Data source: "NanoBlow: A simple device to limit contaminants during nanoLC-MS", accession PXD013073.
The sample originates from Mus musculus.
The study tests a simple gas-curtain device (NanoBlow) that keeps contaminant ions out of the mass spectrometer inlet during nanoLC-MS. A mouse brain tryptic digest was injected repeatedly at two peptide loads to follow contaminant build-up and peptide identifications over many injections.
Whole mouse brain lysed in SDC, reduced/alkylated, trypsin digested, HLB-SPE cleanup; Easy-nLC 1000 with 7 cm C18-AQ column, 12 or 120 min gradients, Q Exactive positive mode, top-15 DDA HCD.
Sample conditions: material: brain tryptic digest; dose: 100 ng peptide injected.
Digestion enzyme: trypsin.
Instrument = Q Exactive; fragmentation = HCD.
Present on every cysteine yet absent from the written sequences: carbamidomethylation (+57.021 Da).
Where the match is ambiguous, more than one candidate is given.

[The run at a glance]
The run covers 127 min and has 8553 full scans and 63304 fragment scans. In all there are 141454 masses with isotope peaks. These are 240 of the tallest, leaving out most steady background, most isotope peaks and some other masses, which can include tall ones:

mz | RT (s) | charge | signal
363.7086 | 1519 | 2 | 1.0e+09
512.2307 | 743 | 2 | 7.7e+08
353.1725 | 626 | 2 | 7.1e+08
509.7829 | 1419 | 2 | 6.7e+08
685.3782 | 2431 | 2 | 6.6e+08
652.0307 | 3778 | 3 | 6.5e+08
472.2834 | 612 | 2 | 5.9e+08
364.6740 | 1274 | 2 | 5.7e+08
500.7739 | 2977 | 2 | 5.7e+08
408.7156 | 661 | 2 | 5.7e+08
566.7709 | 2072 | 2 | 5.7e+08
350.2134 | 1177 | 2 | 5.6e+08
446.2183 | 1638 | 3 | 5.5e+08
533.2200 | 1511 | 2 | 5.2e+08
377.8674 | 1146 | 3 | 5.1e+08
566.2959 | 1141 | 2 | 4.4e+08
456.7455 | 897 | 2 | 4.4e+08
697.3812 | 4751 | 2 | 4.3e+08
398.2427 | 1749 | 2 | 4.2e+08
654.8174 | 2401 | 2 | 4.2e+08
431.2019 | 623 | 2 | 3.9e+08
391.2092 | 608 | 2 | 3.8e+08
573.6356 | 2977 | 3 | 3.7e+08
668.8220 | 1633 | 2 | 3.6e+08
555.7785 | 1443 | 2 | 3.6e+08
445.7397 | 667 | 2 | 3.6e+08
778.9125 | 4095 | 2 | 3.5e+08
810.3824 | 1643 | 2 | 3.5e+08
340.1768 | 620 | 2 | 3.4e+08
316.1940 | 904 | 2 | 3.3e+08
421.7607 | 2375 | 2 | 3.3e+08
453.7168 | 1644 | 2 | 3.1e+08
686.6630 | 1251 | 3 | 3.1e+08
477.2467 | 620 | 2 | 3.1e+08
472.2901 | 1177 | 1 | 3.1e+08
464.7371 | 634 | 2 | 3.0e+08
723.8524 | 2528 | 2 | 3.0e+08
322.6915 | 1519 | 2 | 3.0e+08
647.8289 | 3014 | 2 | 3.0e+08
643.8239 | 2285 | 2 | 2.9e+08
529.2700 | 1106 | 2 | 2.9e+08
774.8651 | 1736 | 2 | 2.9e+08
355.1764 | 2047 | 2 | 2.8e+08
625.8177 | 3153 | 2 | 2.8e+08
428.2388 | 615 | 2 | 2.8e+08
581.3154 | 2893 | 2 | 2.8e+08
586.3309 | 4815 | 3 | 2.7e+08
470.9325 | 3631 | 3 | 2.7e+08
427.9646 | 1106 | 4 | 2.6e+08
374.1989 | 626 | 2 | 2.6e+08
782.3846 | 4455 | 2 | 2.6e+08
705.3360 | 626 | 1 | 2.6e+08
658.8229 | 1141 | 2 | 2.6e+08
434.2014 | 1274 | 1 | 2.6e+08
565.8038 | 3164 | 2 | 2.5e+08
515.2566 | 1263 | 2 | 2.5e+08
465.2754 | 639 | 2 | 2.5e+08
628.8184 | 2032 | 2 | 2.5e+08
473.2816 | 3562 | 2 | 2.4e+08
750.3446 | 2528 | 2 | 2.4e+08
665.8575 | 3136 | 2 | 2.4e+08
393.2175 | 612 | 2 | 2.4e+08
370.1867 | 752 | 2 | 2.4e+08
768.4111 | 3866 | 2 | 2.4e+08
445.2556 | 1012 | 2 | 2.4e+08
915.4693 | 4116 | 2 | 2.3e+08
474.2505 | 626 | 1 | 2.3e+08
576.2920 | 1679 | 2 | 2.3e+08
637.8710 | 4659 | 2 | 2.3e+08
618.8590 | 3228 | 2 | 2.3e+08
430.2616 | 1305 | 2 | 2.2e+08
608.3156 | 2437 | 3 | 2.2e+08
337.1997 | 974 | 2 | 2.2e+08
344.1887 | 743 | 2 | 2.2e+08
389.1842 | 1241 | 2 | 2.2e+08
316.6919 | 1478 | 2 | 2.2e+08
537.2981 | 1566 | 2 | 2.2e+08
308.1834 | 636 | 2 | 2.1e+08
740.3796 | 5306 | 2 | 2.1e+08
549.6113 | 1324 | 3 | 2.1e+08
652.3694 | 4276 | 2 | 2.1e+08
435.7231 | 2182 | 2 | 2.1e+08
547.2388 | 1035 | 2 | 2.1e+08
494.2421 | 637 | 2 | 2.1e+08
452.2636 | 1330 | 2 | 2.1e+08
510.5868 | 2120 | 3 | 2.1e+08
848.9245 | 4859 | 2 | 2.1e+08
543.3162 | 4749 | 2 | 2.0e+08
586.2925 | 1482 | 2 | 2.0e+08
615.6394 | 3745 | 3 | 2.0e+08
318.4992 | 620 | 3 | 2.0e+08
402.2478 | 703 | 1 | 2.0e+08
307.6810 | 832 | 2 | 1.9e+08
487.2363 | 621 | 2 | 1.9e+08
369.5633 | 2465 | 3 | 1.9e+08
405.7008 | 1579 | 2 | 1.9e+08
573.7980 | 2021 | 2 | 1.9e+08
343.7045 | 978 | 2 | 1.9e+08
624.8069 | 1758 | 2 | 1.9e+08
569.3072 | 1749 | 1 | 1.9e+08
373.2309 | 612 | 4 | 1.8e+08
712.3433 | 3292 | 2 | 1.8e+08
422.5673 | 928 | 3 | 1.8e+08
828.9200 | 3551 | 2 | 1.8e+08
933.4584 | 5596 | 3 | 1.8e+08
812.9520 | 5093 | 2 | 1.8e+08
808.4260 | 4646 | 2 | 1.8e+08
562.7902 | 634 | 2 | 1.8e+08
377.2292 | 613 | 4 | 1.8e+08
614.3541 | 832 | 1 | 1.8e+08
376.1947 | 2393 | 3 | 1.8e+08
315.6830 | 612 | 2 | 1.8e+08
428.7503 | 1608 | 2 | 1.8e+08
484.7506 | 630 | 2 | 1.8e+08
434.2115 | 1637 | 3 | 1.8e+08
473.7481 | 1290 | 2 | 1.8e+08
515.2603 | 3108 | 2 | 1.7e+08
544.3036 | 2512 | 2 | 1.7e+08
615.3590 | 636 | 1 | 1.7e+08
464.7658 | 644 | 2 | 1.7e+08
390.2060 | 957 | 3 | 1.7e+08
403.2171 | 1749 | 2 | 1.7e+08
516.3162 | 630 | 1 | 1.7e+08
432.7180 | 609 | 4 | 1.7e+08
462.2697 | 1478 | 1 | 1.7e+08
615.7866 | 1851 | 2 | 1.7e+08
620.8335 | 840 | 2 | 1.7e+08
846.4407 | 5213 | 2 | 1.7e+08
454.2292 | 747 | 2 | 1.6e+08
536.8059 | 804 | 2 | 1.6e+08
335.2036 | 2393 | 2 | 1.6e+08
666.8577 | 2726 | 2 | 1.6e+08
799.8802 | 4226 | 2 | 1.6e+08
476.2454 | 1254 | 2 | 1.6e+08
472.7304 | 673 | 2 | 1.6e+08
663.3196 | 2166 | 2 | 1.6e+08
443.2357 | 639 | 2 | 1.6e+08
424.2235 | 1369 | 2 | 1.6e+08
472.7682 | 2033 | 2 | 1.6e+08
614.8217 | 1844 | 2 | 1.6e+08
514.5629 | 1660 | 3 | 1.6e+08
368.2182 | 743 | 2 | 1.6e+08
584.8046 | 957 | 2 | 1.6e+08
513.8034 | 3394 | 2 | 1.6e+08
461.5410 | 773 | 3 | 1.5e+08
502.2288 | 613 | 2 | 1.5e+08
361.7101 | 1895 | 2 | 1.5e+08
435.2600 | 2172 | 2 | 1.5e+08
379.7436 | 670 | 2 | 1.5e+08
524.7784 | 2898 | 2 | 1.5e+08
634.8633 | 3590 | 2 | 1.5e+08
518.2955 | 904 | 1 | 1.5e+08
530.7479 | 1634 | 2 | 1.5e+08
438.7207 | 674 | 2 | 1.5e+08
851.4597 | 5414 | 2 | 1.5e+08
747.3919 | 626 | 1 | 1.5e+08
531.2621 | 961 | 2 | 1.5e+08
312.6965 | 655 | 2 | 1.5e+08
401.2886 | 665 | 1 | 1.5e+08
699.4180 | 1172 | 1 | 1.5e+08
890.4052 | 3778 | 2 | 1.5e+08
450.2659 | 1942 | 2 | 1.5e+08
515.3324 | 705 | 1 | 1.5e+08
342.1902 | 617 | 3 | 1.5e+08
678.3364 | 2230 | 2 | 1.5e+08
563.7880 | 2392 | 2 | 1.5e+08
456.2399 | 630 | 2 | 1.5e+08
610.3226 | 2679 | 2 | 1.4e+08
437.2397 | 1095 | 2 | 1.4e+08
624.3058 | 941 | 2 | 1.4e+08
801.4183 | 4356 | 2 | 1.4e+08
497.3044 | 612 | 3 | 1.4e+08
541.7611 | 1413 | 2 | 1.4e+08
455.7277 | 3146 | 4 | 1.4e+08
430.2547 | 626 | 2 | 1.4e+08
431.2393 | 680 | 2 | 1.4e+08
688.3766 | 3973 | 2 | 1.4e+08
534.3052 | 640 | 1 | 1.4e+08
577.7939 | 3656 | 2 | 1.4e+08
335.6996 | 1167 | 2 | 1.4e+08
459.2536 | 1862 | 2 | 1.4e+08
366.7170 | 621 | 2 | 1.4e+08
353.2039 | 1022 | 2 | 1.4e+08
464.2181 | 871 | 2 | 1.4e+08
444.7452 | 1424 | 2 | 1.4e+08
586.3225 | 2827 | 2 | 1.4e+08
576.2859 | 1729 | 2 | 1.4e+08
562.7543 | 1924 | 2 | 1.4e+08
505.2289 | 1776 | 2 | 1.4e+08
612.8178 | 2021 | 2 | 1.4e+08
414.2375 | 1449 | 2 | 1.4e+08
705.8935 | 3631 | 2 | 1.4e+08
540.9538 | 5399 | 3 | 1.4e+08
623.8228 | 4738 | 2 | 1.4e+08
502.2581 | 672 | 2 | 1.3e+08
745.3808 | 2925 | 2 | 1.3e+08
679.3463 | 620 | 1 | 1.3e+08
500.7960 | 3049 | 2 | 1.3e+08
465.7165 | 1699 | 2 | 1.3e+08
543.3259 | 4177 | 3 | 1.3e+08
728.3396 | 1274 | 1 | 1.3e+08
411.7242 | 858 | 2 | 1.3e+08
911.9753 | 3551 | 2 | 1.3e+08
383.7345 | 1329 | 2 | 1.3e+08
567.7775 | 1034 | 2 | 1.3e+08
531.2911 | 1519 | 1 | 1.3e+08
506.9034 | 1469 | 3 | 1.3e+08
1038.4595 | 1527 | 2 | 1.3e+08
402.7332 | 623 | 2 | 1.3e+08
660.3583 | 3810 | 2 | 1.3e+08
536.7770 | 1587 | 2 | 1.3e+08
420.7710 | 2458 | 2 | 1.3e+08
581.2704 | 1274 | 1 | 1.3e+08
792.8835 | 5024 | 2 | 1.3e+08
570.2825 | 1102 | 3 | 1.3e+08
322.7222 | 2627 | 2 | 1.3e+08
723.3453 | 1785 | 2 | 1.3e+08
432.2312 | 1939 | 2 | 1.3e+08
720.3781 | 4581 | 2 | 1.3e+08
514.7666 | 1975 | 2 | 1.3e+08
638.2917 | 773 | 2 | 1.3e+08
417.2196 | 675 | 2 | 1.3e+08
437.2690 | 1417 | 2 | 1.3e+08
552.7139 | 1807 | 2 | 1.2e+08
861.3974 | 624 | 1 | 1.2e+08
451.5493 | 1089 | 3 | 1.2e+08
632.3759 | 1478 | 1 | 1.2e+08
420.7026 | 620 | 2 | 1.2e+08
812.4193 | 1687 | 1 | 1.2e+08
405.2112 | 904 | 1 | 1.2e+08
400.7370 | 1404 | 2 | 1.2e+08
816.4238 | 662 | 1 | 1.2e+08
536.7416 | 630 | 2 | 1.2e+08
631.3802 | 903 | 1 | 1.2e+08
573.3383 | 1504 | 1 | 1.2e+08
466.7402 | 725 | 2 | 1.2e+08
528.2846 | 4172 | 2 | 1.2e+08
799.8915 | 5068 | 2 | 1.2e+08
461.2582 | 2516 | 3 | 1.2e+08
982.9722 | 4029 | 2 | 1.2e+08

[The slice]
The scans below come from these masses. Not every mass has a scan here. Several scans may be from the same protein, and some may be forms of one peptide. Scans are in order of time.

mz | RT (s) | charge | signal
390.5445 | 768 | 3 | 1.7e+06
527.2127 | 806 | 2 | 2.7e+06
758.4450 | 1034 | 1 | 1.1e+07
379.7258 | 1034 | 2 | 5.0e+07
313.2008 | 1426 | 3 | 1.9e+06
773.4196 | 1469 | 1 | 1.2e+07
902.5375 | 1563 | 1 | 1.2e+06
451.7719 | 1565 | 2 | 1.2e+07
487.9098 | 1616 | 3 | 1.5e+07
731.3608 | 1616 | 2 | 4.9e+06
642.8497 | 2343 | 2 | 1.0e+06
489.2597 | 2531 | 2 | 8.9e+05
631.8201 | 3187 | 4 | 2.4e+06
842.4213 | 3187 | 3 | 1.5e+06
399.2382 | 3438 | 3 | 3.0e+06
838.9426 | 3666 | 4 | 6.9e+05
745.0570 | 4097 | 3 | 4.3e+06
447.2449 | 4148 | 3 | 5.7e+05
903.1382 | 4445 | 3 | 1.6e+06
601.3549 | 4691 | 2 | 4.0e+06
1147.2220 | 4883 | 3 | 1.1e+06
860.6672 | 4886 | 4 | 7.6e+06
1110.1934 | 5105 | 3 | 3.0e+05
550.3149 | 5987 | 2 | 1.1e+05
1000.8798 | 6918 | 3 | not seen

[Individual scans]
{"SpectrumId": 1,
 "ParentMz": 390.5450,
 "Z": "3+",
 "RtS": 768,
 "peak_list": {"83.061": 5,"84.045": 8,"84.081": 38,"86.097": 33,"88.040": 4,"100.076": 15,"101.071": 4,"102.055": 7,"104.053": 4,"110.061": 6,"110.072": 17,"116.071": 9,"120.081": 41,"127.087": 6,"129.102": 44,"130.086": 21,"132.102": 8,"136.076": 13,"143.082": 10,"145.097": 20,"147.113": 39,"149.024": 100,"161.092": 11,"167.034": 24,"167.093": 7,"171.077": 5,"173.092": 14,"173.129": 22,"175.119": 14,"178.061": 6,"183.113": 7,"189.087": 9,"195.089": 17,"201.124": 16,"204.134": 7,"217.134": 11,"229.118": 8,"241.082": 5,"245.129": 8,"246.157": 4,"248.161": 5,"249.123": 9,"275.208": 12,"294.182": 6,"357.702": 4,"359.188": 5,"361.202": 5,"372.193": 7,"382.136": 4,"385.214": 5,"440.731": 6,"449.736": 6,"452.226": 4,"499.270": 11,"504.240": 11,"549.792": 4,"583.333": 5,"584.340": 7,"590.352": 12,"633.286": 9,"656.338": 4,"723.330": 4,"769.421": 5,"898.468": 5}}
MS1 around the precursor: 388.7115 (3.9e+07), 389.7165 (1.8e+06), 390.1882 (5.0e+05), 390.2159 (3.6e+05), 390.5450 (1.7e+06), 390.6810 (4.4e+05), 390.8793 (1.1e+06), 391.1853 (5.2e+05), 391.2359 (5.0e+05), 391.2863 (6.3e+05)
ID: ATVELHEDKK [secure]
Assignments:
147.113  y1
275.208  y2
656.338  y5
769.421  y6
385.214  y6++
898.468  y7
449.736  y7++
499.270  y8++
549.792  y9++
173.092  b2
129.102  y1-H2O
130.086  y1-NH3
440.731  y7-H2O++
145.097  a2
382.136  internal HED
84.045  Imm-E-H2O
84.081  Imm-K-NH3
86.097  Imm-L/I
88.040  Imm-D
102.055  Imm-E
110.072  Imm-H

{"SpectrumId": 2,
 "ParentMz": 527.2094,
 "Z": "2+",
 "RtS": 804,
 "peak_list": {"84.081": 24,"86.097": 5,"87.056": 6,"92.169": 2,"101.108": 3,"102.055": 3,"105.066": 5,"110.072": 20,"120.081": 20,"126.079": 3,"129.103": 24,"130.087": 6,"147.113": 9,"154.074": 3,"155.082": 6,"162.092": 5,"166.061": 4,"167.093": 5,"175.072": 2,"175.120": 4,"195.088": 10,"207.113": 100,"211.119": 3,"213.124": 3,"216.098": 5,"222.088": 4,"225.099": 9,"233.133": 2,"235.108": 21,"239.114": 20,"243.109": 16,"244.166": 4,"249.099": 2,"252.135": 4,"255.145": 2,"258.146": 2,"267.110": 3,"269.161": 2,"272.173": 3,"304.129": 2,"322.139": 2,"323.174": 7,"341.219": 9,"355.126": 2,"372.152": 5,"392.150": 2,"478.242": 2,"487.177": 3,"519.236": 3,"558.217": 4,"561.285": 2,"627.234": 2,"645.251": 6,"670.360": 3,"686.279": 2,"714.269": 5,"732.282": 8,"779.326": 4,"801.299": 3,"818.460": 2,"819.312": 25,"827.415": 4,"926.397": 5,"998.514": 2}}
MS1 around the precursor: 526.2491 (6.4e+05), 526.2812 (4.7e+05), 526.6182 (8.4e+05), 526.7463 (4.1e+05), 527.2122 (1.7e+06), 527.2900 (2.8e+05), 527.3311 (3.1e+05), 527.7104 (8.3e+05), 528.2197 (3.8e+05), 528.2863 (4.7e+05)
ID: SFSSSADEHS [secure]
Assignments:
243.109  y2
372.152  y3
487.177  y4
558.217  y5
645.251  y6
732.282  y7
819.312  y8
235.108  b2
322.139  b3
225.099  y2-H2O
627.234  y6-H2O
714.269  y7-H2O
801.299  y8-H2O
304.129  b3-H2O
207.113  a2
175.072  internal SS
239.114  internal EH-CO
249.099  internal EH-H2O
267.110  internal EH
102.055  Imm-E
110.072  Imm-H
120.081  Imm-F

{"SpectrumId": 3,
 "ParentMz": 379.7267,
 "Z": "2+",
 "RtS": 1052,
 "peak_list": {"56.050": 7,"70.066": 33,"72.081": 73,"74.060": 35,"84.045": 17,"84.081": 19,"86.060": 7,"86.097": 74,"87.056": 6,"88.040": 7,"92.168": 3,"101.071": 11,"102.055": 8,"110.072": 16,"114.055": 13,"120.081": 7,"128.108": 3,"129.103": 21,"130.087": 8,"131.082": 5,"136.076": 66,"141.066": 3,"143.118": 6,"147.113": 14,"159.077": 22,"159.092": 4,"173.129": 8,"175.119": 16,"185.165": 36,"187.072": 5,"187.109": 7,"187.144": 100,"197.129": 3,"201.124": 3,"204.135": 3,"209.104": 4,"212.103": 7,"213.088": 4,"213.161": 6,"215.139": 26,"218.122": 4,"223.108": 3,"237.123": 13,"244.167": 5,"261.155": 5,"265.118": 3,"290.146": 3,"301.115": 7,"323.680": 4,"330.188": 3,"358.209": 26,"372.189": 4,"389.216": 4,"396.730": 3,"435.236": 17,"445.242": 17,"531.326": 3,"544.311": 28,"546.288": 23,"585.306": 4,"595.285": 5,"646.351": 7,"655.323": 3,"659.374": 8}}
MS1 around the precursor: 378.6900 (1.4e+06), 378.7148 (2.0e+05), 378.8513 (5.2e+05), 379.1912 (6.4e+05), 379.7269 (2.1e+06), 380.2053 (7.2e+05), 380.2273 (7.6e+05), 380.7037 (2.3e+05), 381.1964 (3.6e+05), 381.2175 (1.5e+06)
ID: TLVSPNK [secure]
Assignments:
147.113  y1
261.155  y2
358.209  y3
445.242  y4
544.311  y5
215.139  b2
129.103  y1-H2O
130.087  y1-NH3
197.129  b2-H2O
74.060  a1
187.144  a2
185.165  internal LV-CO
187.109  internal VS
212.103  internal PN
213.161  internal LV
70.066  Imm-P
72.081  Imm-V
84.081  Imm-K-NH3
86.097  Imm-L/I
87.056  Imm-N

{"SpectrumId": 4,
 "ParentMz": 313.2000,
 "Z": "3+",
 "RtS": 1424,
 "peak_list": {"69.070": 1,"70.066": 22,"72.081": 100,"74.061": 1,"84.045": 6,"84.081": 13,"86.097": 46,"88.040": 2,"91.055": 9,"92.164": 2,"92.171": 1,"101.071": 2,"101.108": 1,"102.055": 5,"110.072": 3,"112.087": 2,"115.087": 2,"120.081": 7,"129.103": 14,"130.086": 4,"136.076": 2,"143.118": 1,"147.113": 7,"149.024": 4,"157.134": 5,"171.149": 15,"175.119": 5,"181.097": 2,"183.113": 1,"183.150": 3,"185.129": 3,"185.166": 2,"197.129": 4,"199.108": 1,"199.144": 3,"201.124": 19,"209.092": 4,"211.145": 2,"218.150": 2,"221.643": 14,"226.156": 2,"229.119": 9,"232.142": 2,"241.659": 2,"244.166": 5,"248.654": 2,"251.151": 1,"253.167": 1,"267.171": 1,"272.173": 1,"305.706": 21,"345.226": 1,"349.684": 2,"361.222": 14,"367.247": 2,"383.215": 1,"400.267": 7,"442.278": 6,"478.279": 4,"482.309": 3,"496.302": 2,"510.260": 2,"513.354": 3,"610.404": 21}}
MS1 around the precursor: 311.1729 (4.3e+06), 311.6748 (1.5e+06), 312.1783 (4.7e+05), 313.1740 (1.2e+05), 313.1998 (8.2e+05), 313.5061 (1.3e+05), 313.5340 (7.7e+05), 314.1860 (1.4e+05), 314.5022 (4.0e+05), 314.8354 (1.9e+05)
ID: VVEPIRPK [secure]
Assignments:
147.113  y1
74.061  y1++
244.166  y2
400.267  y3
513.354  y4
610.404  y5
305.706  y5++
199.144  b2
129.103  y1-H2O
130.086  y1-NH3
226.156  y2-H2O
361.222  y6-H2O++
171.149  a2
183.150  internal PI-CO
201.124  internal VE-CO
211.145  internal PI
229.119  internal VE
367.247  internal PIR
70.066  Imm-P
72.081  Imm-V
84.045  Imm-E-H2O
84.081  Imm-K-NH3
86.097  Imm-L/I
101.108  Imm-K
102.055  Imm-E
112.087  Imm-R-NH3

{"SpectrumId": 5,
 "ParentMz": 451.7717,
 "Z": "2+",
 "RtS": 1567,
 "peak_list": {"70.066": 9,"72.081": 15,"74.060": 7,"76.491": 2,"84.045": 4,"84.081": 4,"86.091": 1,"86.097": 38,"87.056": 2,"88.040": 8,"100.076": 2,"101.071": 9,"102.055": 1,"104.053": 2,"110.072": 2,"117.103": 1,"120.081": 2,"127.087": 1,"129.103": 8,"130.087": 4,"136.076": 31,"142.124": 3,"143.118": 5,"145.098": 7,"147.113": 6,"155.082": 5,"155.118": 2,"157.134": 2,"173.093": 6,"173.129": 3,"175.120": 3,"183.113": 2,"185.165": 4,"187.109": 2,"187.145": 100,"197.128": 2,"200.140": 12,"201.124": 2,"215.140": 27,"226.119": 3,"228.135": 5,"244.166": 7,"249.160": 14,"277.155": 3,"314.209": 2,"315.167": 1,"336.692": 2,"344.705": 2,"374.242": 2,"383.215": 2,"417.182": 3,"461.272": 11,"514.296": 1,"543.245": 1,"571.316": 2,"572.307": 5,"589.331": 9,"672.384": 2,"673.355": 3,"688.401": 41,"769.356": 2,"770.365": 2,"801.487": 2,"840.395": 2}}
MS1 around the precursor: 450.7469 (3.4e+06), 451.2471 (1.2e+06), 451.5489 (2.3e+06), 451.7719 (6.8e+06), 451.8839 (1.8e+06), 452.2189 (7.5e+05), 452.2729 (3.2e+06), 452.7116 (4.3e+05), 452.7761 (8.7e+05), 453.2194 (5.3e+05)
ID: TIVQSGGIK [secure]
Assignments:
147.113  y1
374.242  y4
461.272  y5
589.331  y6
688.401  y7
344.705  y7++
801.487  y8
215.140  b2
314.209  b3
129.103  y1-H2O
130.087  y1-NH3
571.316  y6-H2O
572.307  y6-NH3
197.128  b2-H2O
74.060  a1
187.145  a2
200.140  internal VQ-CO
228.135  internal VQ
315.167  internal VQS
72.081  Imm-V
84.045  Imm-Q-NH3
84.081  Imm-K-NH3
86.097  Imm-L/I
101.071  Imm-Q

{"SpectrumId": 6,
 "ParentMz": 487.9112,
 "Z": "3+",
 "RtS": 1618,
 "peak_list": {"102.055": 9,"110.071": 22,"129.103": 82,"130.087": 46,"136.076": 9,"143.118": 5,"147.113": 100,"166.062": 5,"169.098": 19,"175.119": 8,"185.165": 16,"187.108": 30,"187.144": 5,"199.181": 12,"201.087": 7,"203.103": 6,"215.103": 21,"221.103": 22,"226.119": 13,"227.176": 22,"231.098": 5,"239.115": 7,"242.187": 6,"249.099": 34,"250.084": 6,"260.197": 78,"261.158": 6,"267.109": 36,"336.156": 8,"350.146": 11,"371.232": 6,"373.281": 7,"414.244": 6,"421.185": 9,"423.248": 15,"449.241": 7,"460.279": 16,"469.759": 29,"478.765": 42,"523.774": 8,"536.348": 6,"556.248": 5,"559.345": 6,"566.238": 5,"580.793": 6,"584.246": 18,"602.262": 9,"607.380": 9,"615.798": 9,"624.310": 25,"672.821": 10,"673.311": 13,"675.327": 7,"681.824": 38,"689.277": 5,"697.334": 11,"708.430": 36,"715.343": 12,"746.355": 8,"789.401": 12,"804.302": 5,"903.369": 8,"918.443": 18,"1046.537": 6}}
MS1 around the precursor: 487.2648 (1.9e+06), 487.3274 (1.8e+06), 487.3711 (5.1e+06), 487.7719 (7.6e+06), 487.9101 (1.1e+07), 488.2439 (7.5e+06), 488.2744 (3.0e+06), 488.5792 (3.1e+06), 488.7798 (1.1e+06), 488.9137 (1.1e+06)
ID: VDSNKEDDVAELK [secure]
Assignments:
147.113  y1
260.197  y2
460.279  y4
559.345  y5
789.401  y7
918.443  y8
1046.537  y9
523.774  y9++
580.793  y10++
624.310  y11++
681.824  y12++
215.103  b2
673.311  b6
903.369  b8
129.103  y1-H2O
130.087  y1-NH3
242.187  y2-H2O
371.232  y3-H2O
615.798  y11-NH3++
672.821  y12-H2O++
187.108  a2
201.087  internal AE
102.055  Imm-E

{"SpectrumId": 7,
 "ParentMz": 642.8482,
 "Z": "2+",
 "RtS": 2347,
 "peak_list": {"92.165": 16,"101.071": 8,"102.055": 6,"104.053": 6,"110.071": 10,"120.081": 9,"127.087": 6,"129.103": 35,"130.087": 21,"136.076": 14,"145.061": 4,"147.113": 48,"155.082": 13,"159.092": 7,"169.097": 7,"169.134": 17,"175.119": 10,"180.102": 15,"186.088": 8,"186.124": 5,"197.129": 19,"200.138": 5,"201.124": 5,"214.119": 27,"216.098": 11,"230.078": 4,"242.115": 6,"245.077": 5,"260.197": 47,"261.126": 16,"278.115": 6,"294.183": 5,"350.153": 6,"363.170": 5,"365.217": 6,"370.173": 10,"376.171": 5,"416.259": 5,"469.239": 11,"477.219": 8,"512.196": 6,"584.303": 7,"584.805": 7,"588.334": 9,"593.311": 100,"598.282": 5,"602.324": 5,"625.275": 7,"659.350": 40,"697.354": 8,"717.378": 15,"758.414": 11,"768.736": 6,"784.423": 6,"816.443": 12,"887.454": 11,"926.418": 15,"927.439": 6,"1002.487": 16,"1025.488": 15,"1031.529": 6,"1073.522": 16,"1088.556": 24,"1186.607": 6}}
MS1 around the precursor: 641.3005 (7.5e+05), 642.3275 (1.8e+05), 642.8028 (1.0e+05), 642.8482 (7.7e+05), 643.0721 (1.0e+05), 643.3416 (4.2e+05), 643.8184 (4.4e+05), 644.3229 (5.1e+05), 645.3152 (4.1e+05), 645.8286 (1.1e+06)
ID: VPGSQVEVNDIK [secure]
Assignments:
147.113  y1
260.197  y2
588.334  y5
717.378  y6
816.443  y7
1031.529  y9
1088.556  y10
593.311  y11++
197.129  b2
469.239  b5
697.354  b7
1025.488  b10
129.103  y1-H2O
130.087  y1-NH3
584.303  y11-H2O++
584.805  y11-NH3++
169.134  a2
127.087  internal PG-CO
145.061  internal GS
155.082  internal PG
186.124  internal VN-CO
214.119  internal VN
216.098  internal SQ
230.078  internal ND
242.115  internal PGS
370.173  internal PGSQ
598.282  internal PGSQVE
101.071  Imm-Q
102.055  Imm-E

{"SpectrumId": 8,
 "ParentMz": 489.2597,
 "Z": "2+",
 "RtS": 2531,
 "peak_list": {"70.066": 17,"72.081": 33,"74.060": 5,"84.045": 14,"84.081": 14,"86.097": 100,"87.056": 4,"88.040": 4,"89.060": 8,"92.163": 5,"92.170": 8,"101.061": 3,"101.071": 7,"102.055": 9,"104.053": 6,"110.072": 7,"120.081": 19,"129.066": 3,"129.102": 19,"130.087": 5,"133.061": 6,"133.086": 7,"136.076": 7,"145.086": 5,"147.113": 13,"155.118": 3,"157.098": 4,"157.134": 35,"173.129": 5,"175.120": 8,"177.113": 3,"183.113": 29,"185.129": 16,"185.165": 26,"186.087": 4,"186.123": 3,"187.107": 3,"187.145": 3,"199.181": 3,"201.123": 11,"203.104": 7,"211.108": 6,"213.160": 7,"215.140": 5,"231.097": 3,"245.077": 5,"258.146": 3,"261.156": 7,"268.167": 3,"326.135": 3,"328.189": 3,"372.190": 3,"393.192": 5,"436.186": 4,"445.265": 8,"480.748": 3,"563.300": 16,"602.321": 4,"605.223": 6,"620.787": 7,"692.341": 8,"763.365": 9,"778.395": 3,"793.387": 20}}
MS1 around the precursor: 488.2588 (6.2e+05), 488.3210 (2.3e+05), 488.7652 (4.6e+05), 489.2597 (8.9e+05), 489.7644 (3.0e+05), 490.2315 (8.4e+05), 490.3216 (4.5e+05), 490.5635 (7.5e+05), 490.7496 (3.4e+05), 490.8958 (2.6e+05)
ID: ALTEGLSMR [secure]
Assignments:
175.120  y1
393.192  y3
563.300  y5
692.341  y6
793.387  y7
185.129  b2
268.167  b3-H2O
157.134  a2
480.748  precursor-NH3++
258.146  internal GLS
74.060  Imm-T
84.045  Imm-E-H2O
86.097  Imm-L/I
102.055  Imm-E
104.053  Imm-M

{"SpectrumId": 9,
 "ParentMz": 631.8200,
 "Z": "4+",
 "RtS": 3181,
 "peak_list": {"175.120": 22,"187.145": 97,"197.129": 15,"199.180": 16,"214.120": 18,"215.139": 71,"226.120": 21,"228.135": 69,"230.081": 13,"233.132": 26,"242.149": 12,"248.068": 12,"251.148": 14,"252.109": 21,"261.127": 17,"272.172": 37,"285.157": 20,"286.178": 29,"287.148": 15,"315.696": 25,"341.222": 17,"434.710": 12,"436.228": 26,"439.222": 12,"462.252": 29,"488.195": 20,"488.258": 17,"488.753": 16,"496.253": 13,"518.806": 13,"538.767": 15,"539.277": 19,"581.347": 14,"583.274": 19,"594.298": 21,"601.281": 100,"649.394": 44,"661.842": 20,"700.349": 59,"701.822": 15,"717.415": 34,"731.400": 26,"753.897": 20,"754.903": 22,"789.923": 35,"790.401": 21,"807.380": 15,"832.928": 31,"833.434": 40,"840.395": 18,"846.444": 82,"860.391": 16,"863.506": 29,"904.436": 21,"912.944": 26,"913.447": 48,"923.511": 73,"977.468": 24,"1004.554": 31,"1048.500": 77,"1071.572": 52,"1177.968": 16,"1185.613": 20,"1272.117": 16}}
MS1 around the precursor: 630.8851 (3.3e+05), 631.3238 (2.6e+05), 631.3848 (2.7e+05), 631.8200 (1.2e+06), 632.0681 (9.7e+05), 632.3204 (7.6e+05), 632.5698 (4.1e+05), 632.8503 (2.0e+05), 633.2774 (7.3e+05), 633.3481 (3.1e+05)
ID: DKEDLVCSAALHNPQESPATLTK [secure]
Assignments:
315.696  y6++
717.415  y7
846.444  y8
1071.572  y10
1185.613  y11
661.842  y12++
753.897  y14++
832.928  y16++
912.944  y17++
538.767  y20++++
488.195  b4
601.281  b5
700.349  b6
860.391  b7
904.436  y17-NH3++
226.120  b2-H2O
583.274  b5-H2O
436.228  internal ALHN
833.434  y16++ isotope
913.447  y17++ isotope

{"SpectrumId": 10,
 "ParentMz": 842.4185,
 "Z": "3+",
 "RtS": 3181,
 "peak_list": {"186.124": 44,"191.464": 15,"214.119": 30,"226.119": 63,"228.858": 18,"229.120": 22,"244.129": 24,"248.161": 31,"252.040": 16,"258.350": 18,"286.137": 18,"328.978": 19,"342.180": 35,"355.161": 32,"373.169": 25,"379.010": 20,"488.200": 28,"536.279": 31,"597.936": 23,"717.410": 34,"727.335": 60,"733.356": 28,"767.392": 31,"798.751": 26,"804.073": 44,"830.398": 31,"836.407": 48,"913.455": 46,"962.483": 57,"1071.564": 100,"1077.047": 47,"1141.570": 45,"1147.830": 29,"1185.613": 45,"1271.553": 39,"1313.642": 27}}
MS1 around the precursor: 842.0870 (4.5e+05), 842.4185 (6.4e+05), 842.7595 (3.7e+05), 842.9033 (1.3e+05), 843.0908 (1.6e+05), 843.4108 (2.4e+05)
ID: DKEDLVCSAALHNPQESPATLTK as its M+1 isotope [probable]
Assignments:
248.161  y2
717.410  y7
1071.564  y10
536.279  y10++
1185.613  y11
962.483  y18++
244.129  b2
373.169  b3
488.200  b4
727.335  b13++
226.119  b2-H2O
355.161  b3-H2O
836.407  precursor-NH3+++
229.120  internal DL

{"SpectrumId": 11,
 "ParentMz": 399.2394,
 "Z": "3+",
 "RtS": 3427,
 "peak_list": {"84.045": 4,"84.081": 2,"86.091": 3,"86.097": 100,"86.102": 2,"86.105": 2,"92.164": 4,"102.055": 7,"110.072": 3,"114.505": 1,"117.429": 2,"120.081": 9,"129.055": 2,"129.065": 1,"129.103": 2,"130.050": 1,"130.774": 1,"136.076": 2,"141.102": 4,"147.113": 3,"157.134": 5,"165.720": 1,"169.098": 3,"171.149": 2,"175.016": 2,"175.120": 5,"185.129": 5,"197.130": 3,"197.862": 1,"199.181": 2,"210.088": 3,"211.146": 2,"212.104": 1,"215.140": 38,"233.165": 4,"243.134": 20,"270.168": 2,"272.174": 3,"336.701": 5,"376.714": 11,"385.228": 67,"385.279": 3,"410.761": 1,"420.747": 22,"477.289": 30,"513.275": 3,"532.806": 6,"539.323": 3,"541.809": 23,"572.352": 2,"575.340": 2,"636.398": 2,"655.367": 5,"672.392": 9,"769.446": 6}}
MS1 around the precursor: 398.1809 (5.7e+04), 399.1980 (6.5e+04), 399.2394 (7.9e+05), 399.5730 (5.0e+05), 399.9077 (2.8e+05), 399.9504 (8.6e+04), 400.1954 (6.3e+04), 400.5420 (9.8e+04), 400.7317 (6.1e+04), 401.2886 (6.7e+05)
ID: LEIAPPFRPR [secure]
Assignments:
175.120  y1
272.174  y2
575.340  y4
672.392  y5
336.701  y5++
769.446  y6
385.228  y6++
420.747  y7++
477.289  y8++
541.809  y9++
243.134  b2
655.367  y5-NH3
376.714  y6-NH3++
532.806  y9-H2O++
215.140  a2
141.102  internal AP-CO
157.134  internal IA-CO
169.098  internal AP
185.129  internal IA
84.045  Imm-E-H2O
86.097  Imm-L/I
102.055  Imm-E
120.081  Imm-F

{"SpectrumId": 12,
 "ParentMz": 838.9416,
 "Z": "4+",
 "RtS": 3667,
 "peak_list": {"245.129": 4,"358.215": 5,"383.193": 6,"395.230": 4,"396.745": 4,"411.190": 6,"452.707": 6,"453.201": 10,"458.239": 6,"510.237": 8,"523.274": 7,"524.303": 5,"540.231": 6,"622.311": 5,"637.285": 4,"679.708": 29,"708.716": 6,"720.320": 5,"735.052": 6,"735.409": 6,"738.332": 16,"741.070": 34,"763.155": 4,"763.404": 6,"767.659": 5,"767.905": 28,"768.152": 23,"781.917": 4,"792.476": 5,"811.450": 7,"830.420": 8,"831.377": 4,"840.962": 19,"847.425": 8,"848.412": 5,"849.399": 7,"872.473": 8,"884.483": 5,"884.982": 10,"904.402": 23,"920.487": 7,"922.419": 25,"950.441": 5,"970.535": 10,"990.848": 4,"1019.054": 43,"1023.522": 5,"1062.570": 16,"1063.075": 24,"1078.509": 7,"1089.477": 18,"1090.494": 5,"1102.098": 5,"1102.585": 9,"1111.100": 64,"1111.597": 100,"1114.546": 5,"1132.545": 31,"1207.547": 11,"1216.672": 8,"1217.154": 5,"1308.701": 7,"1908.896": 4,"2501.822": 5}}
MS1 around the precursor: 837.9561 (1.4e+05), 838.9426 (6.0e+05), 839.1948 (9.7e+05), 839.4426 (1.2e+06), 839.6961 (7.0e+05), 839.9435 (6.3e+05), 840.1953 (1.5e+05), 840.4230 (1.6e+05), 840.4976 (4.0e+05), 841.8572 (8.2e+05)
ID: TPSPPEEPSPLPSPTASPNHTLAPASPAPVRPR [probable]
Assignments:
792.476  y7
396.745  y7++
524.303  y10++
735.409  y14++
840.962  y16++
884.483  y17++
970.535  y19++
1019.054  y20++
679.708  y20+++
1062.570  y21++
708.716  y21+++
1111.100  y22++
741.070  y22+++
872.473  y26+++
990.848  y29+++
767.659  y30++++
383.193  b4
738.332  b7
922.419  b9
1132.545  b11
1102.098  y22-H2O++
1102.585  y22-NH3++
720.320  b7-H2O
904.402  b9-H2O
1114.546  b11-H2O
395.230  internal PSPL
411.190  internal SPPE
453.201  internal PPEE
540.231  internal PEEPS
637.285  internal PSPPEE
884.982  y17++ isotope
1063.075  y21++ isotope
1111.597  y22++ isotope
Looks chimeric with: FPLIEQTYYPNHR (2+, m/z 839.43): b2 245.129, b3 358.215, y4 523.274, y6 849.399, y8 1078.509, y9 1207.547

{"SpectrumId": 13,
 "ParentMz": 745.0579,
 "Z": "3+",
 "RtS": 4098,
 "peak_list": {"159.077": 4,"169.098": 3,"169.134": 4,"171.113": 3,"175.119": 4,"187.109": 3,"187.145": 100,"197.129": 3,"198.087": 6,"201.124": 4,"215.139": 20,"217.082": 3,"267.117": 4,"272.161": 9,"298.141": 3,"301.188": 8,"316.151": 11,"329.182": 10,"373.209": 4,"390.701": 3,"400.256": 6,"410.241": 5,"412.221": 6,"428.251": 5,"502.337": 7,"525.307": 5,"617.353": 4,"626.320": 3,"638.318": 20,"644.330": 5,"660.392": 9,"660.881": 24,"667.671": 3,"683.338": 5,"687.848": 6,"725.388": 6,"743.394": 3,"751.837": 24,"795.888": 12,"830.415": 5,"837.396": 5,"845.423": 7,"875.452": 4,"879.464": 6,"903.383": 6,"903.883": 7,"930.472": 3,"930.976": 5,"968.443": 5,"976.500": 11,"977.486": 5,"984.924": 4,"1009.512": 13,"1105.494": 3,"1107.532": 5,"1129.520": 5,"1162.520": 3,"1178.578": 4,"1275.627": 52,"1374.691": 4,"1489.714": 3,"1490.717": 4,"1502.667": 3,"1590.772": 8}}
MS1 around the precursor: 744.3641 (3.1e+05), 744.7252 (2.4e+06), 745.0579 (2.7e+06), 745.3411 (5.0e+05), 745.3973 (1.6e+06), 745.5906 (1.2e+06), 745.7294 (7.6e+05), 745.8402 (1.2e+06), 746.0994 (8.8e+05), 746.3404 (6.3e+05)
ID: no reliable match

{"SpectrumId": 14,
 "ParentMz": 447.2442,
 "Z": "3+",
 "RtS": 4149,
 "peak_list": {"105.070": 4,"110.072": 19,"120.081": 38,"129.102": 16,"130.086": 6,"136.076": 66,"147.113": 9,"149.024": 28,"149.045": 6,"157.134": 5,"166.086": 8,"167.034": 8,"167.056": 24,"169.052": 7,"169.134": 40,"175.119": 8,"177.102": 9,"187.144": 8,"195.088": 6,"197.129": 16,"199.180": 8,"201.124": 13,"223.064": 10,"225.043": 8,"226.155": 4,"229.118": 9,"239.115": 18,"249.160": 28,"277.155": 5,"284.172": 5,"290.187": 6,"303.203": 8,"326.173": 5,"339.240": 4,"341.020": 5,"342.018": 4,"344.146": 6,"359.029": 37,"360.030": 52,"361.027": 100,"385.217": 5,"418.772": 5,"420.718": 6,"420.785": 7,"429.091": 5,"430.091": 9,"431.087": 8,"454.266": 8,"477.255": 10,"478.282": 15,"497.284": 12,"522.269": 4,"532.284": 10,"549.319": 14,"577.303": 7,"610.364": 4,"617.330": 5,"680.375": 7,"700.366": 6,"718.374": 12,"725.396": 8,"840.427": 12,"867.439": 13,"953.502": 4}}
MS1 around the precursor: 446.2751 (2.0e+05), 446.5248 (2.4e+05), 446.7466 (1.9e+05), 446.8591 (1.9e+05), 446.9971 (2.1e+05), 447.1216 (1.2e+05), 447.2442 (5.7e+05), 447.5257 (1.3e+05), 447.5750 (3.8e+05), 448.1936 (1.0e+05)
ID: LYPVTSFFTHK [secure]
Assignments:
147.113  y1
284.172  y2
385.217  y3
532.284  y4
867.439  y7
277.155  b2
129.102  y1-H2O
130.086  y1-NH3
249.160  a2
110.072  Imm-H
120.081  Imm-F
136.076  Imm-Y

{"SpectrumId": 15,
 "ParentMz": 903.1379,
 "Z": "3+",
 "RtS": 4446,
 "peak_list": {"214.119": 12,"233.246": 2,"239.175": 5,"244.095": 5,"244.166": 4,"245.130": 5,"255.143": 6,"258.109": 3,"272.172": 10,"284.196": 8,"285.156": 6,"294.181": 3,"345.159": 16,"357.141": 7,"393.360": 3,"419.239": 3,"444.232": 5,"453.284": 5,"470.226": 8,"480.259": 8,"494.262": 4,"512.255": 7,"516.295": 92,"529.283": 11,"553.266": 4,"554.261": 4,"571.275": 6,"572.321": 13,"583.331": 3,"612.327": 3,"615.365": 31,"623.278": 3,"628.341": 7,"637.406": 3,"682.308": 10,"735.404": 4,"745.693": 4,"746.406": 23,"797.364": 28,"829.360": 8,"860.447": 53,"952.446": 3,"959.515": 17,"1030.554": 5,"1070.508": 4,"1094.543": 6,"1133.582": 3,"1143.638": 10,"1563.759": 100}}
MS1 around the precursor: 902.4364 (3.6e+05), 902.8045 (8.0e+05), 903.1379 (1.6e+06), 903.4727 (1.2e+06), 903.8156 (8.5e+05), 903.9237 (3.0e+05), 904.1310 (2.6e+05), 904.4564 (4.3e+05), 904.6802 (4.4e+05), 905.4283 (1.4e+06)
ID: not identified

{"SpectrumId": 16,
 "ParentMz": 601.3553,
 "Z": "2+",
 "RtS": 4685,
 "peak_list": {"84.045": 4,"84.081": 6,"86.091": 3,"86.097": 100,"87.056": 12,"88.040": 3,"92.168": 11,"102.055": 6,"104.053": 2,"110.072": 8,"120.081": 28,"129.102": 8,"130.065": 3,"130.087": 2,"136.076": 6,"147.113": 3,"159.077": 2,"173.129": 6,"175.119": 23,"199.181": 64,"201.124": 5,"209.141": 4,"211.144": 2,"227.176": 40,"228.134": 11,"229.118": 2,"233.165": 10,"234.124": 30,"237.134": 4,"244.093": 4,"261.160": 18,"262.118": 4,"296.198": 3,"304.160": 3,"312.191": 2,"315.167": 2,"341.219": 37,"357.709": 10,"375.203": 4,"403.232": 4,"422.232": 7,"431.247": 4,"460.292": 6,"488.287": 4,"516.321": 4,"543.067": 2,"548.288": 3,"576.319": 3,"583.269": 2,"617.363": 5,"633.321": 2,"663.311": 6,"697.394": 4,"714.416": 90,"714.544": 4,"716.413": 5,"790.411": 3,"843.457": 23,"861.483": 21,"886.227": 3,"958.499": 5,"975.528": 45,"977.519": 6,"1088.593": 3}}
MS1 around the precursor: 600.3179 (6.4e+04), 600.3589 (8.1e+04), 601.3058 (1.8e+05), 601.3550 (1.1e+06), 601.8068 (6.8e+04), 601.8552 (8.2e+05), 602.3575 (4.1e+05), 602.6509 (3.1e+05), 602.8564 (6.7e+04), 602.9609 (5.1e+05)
ID: LLNFPTIVER [secure]
Assignments:
175.119  y1
304.160  y2
403.232  y3
516.321  y4
617.363  y5
714.416  y6
357.709  y6++
861.483  y7
431.247  y7++
975.528  y8
227.176  b2
341.219  b3
488.287  b4
697.394  y6-NH3
958.499  y8-NH3
199.181  a2
460.292  a4
201.124  internal VE-CO
228.134  internal LN
229.118  internal VE
234.124  internal NF-CO
262.118  internal NF
312.191  internal PTI
375.203  internal LNF
84.045  Imm-E-H2O
86.097  Imm-L/I
87.056  Imm-N
102.055  Imm-E
120.081  Imm-F

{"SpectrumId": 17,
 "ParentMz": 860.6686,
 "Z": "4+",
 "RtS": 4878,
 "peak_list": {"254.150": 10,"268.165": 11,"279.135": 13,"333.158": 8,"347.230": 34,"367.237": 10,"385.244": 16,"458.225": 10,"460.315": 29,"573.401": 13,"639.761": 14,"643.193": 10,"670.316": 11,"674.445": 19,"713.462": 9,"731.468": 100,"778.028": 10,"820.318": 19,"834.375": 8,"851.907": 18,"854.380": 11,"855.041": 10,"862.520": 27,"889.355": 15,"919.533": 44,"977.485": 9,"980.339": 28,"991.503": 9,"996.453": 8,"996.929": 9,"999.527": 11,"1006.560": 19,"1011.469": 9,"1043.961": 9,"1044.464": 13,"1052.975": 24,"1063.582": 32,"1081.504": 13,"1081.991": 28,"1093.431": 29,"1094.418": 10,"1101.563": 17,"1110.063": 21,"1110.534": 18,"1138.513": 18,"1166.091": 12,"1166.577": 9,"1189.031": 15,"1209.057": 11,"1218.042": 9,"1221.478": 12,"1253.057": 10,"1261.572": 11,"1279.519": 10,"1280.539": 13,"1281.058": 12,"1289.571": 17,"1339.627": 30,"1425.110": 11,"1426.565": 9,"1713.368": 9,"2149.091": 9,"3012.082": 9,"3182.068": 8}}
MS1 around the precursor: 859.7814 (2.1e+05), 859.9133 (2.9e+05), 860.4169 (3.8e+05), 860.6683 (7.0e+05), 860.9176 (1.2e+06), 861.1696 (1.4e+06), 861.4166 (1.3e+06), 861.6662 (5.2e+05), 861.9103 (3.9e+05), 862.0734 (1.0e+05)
ID: KEAESCDCLQGFQLTHSLGGGTGSGMGTLLISK [secure]
Assignments:
347.230  y3
460.315  y4
573.401  y5
674.445  y6
731.468  y7
862.520  y8
919.533  y9
1006.560  y10
1063.582  y11
1110.063  y23++
458.225  b4
820.318  b7
980.339  b8
1093.431  b9
1221.478  b10
639.761  b11++
1052.975  b18++
1081.504  b19++
1138.513  b21++
1189.031  b22++
1289.571  b25++
713.462  y7-H2O
999.527  y21-NH3++
1101.563  y23-NH3++
1043.961  b18-H2O++
1044.464  b18-NH3++
1281.058  b25-NH3++
1425.110  b28-H2O++
333.158  internal QGF
385.244  internal GTLL

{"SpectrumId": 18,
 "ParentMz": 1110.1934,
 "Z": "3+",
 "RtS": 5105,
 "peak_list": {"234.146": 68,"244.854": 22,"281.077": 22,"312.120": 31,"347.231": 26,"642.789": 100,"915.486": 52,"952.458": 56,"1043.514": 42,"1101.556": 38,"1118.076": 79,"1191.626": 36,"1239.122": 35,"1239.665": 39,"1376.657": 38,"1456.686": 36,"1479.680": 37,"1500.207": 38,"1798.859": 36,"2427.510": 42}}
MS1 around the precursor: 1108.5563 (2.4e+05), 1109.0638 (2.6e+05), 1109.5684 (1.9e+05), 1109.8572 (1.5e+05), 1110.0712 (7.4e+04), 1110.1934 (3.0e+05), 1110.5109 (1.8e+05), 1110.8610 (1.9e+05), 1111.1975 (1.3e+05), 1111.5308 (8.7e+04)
ID: EAESCDCLQ[Deamidated]GFQLTHSLGGGTGSGM[Oxidation]GTLLISK [uncertain] / EAESCDCLQGFQLTHSLGGGTGSGM[Oxidation]GTLLISK as its M+1 isotope [outside chance]
Deamidation and a 13C precursor both add about 1 Da.
Assignments, assuming the first:
234.146  y2
347.231  y3
1118.076  y23++
1239.122  y25++
1376.657  y27++
1456.686  y28++
1500.207  y29++
312.120  b3-H2O

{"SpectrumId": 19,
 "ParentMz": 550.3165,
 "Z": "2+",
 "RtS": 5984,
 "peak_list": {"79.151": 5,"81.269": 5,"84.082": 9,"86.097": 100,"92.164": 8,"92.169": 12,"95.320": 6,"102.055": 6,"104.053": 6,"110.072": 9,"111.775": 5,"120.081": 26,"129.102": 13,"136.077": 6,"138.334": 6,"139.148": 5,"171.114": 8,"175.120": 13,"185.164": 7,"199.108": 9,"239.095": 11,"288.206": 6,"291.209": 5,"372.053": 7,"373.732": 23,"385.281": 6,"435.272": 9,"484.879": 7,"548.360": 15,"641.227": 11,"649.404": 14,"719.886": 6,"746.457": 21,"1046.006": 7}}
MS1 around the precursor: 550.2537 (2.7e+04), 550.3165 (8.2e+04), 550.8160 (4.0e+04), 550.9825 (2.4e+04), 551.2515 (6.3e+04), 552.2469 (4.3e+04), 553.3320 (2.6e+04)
ID: [Gln->pyro-Glu]-QELPTLFLR [secure]
Assignments:
175.120  y1
288.206  y2
435.272  y3
548.360  y4
649.404  y5
746.457  y6
373.732  y6++
171.114  internal PT-CO
199.108  internal PT
86.097  Imm-L/I
102.055  Imm-E
120.081  Imm-F

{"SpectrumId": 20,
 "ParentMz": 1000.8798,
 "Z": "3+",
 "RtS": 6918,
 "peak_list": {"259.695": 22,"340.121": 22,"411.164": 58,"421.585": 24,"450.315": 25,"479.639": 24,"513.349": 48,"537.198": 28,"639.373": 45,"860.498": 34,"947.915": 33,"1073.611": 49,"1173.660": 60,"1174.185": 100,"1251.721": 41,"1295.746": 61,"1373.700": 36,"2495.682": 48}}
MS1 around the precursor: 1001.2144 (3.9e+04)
ID: no reliable match

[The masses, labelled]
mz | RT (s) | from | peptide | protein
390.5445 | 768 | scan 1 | ATVELHEDKK | Pdk3
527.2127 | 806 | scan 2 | SFSSSADEHS | Sgtb
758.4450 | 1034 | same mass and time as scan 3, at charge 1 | TLVSPNK | Bcas1
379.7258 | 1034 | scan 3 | TLVSPNK | Bcas1
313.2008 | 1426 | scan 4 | VVEPIRPK | Ado
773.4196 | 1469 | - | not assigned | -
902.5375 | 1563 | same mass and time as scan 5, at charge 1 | TIVQSGGIK | Rap1gds1
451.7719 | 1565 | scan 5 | TIVQSGGIK | Rap1gds1
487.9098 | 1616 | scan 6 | VDSNKEDDVAELK | Rap1gds1
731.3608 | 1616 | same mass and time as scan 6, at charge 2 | VDSNKEDDVAELK | Rap1gds1
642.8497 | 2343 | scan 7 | VPGSQVEVNDIK | Srgap3
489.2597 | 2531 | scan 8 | ALTEGLSMR | Srgap3
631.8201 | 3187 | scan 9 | DKEDLVCSAALHNPQESPATLTK | Rtn4
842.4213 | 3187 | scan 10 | DKEDLVCSAALHNPQESPATLTK as its M+1 isotope | Rtn4
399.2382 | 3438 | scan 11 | LEIAPPFRPR | Prkcg
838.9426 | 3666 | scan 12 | TPSPPEEPSPLPSPTASPNHTLAPASPAPVRPR | Amph
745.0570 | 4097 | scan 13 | not assigned | -
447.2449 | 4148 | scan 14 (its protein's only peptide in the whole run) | LYPVTSFFTHK | Pdpr (rests on one peptide)
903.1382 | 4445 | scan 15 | not assigned | -
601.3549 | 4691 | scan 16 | LLNFPTIVER | Get3
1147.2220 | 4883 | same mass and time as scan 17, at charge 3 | KEAESCDCLQGFQLTHSLGGGTGSGMGTLLISK | Tubb4b (or a close relative)
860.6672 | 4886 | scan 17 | KEAESCDCLQGFQLTHSLGGGTGSGMGTLLISK | Tubb4b (or a close relative)
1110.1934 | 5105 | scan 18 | EAESCDCLQ[Deamidated]GFQLTHSLGGGTGSGM[Oxidation]GTLLISK (only a guess) | Tubb4b (or a close relative), if the peptide is right
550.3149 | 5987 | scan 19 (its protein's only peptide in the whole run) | [Gln->pyro-Glu]-QELPTLFLR | Uncharacterized protein (Q3UM69) (rests on one peptide)
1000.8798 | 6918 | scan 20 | not assigned | -

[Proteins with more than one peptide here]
- Scans 5 and 6: 2 peptides of Rap1 GTPase-GDP dissociation stimulator 1 (Rap1gds1, E9Q912). These scans cover residues 278-290 and 485-493 of its 607 residues.
- Scans 7 and 8: 2 peptides of SLIT-ROBO Rho GTPase-activating protein 3 (Srgap3, Q812A2). These scans cover residues 543-554 and 930-938 of its 1099 residues.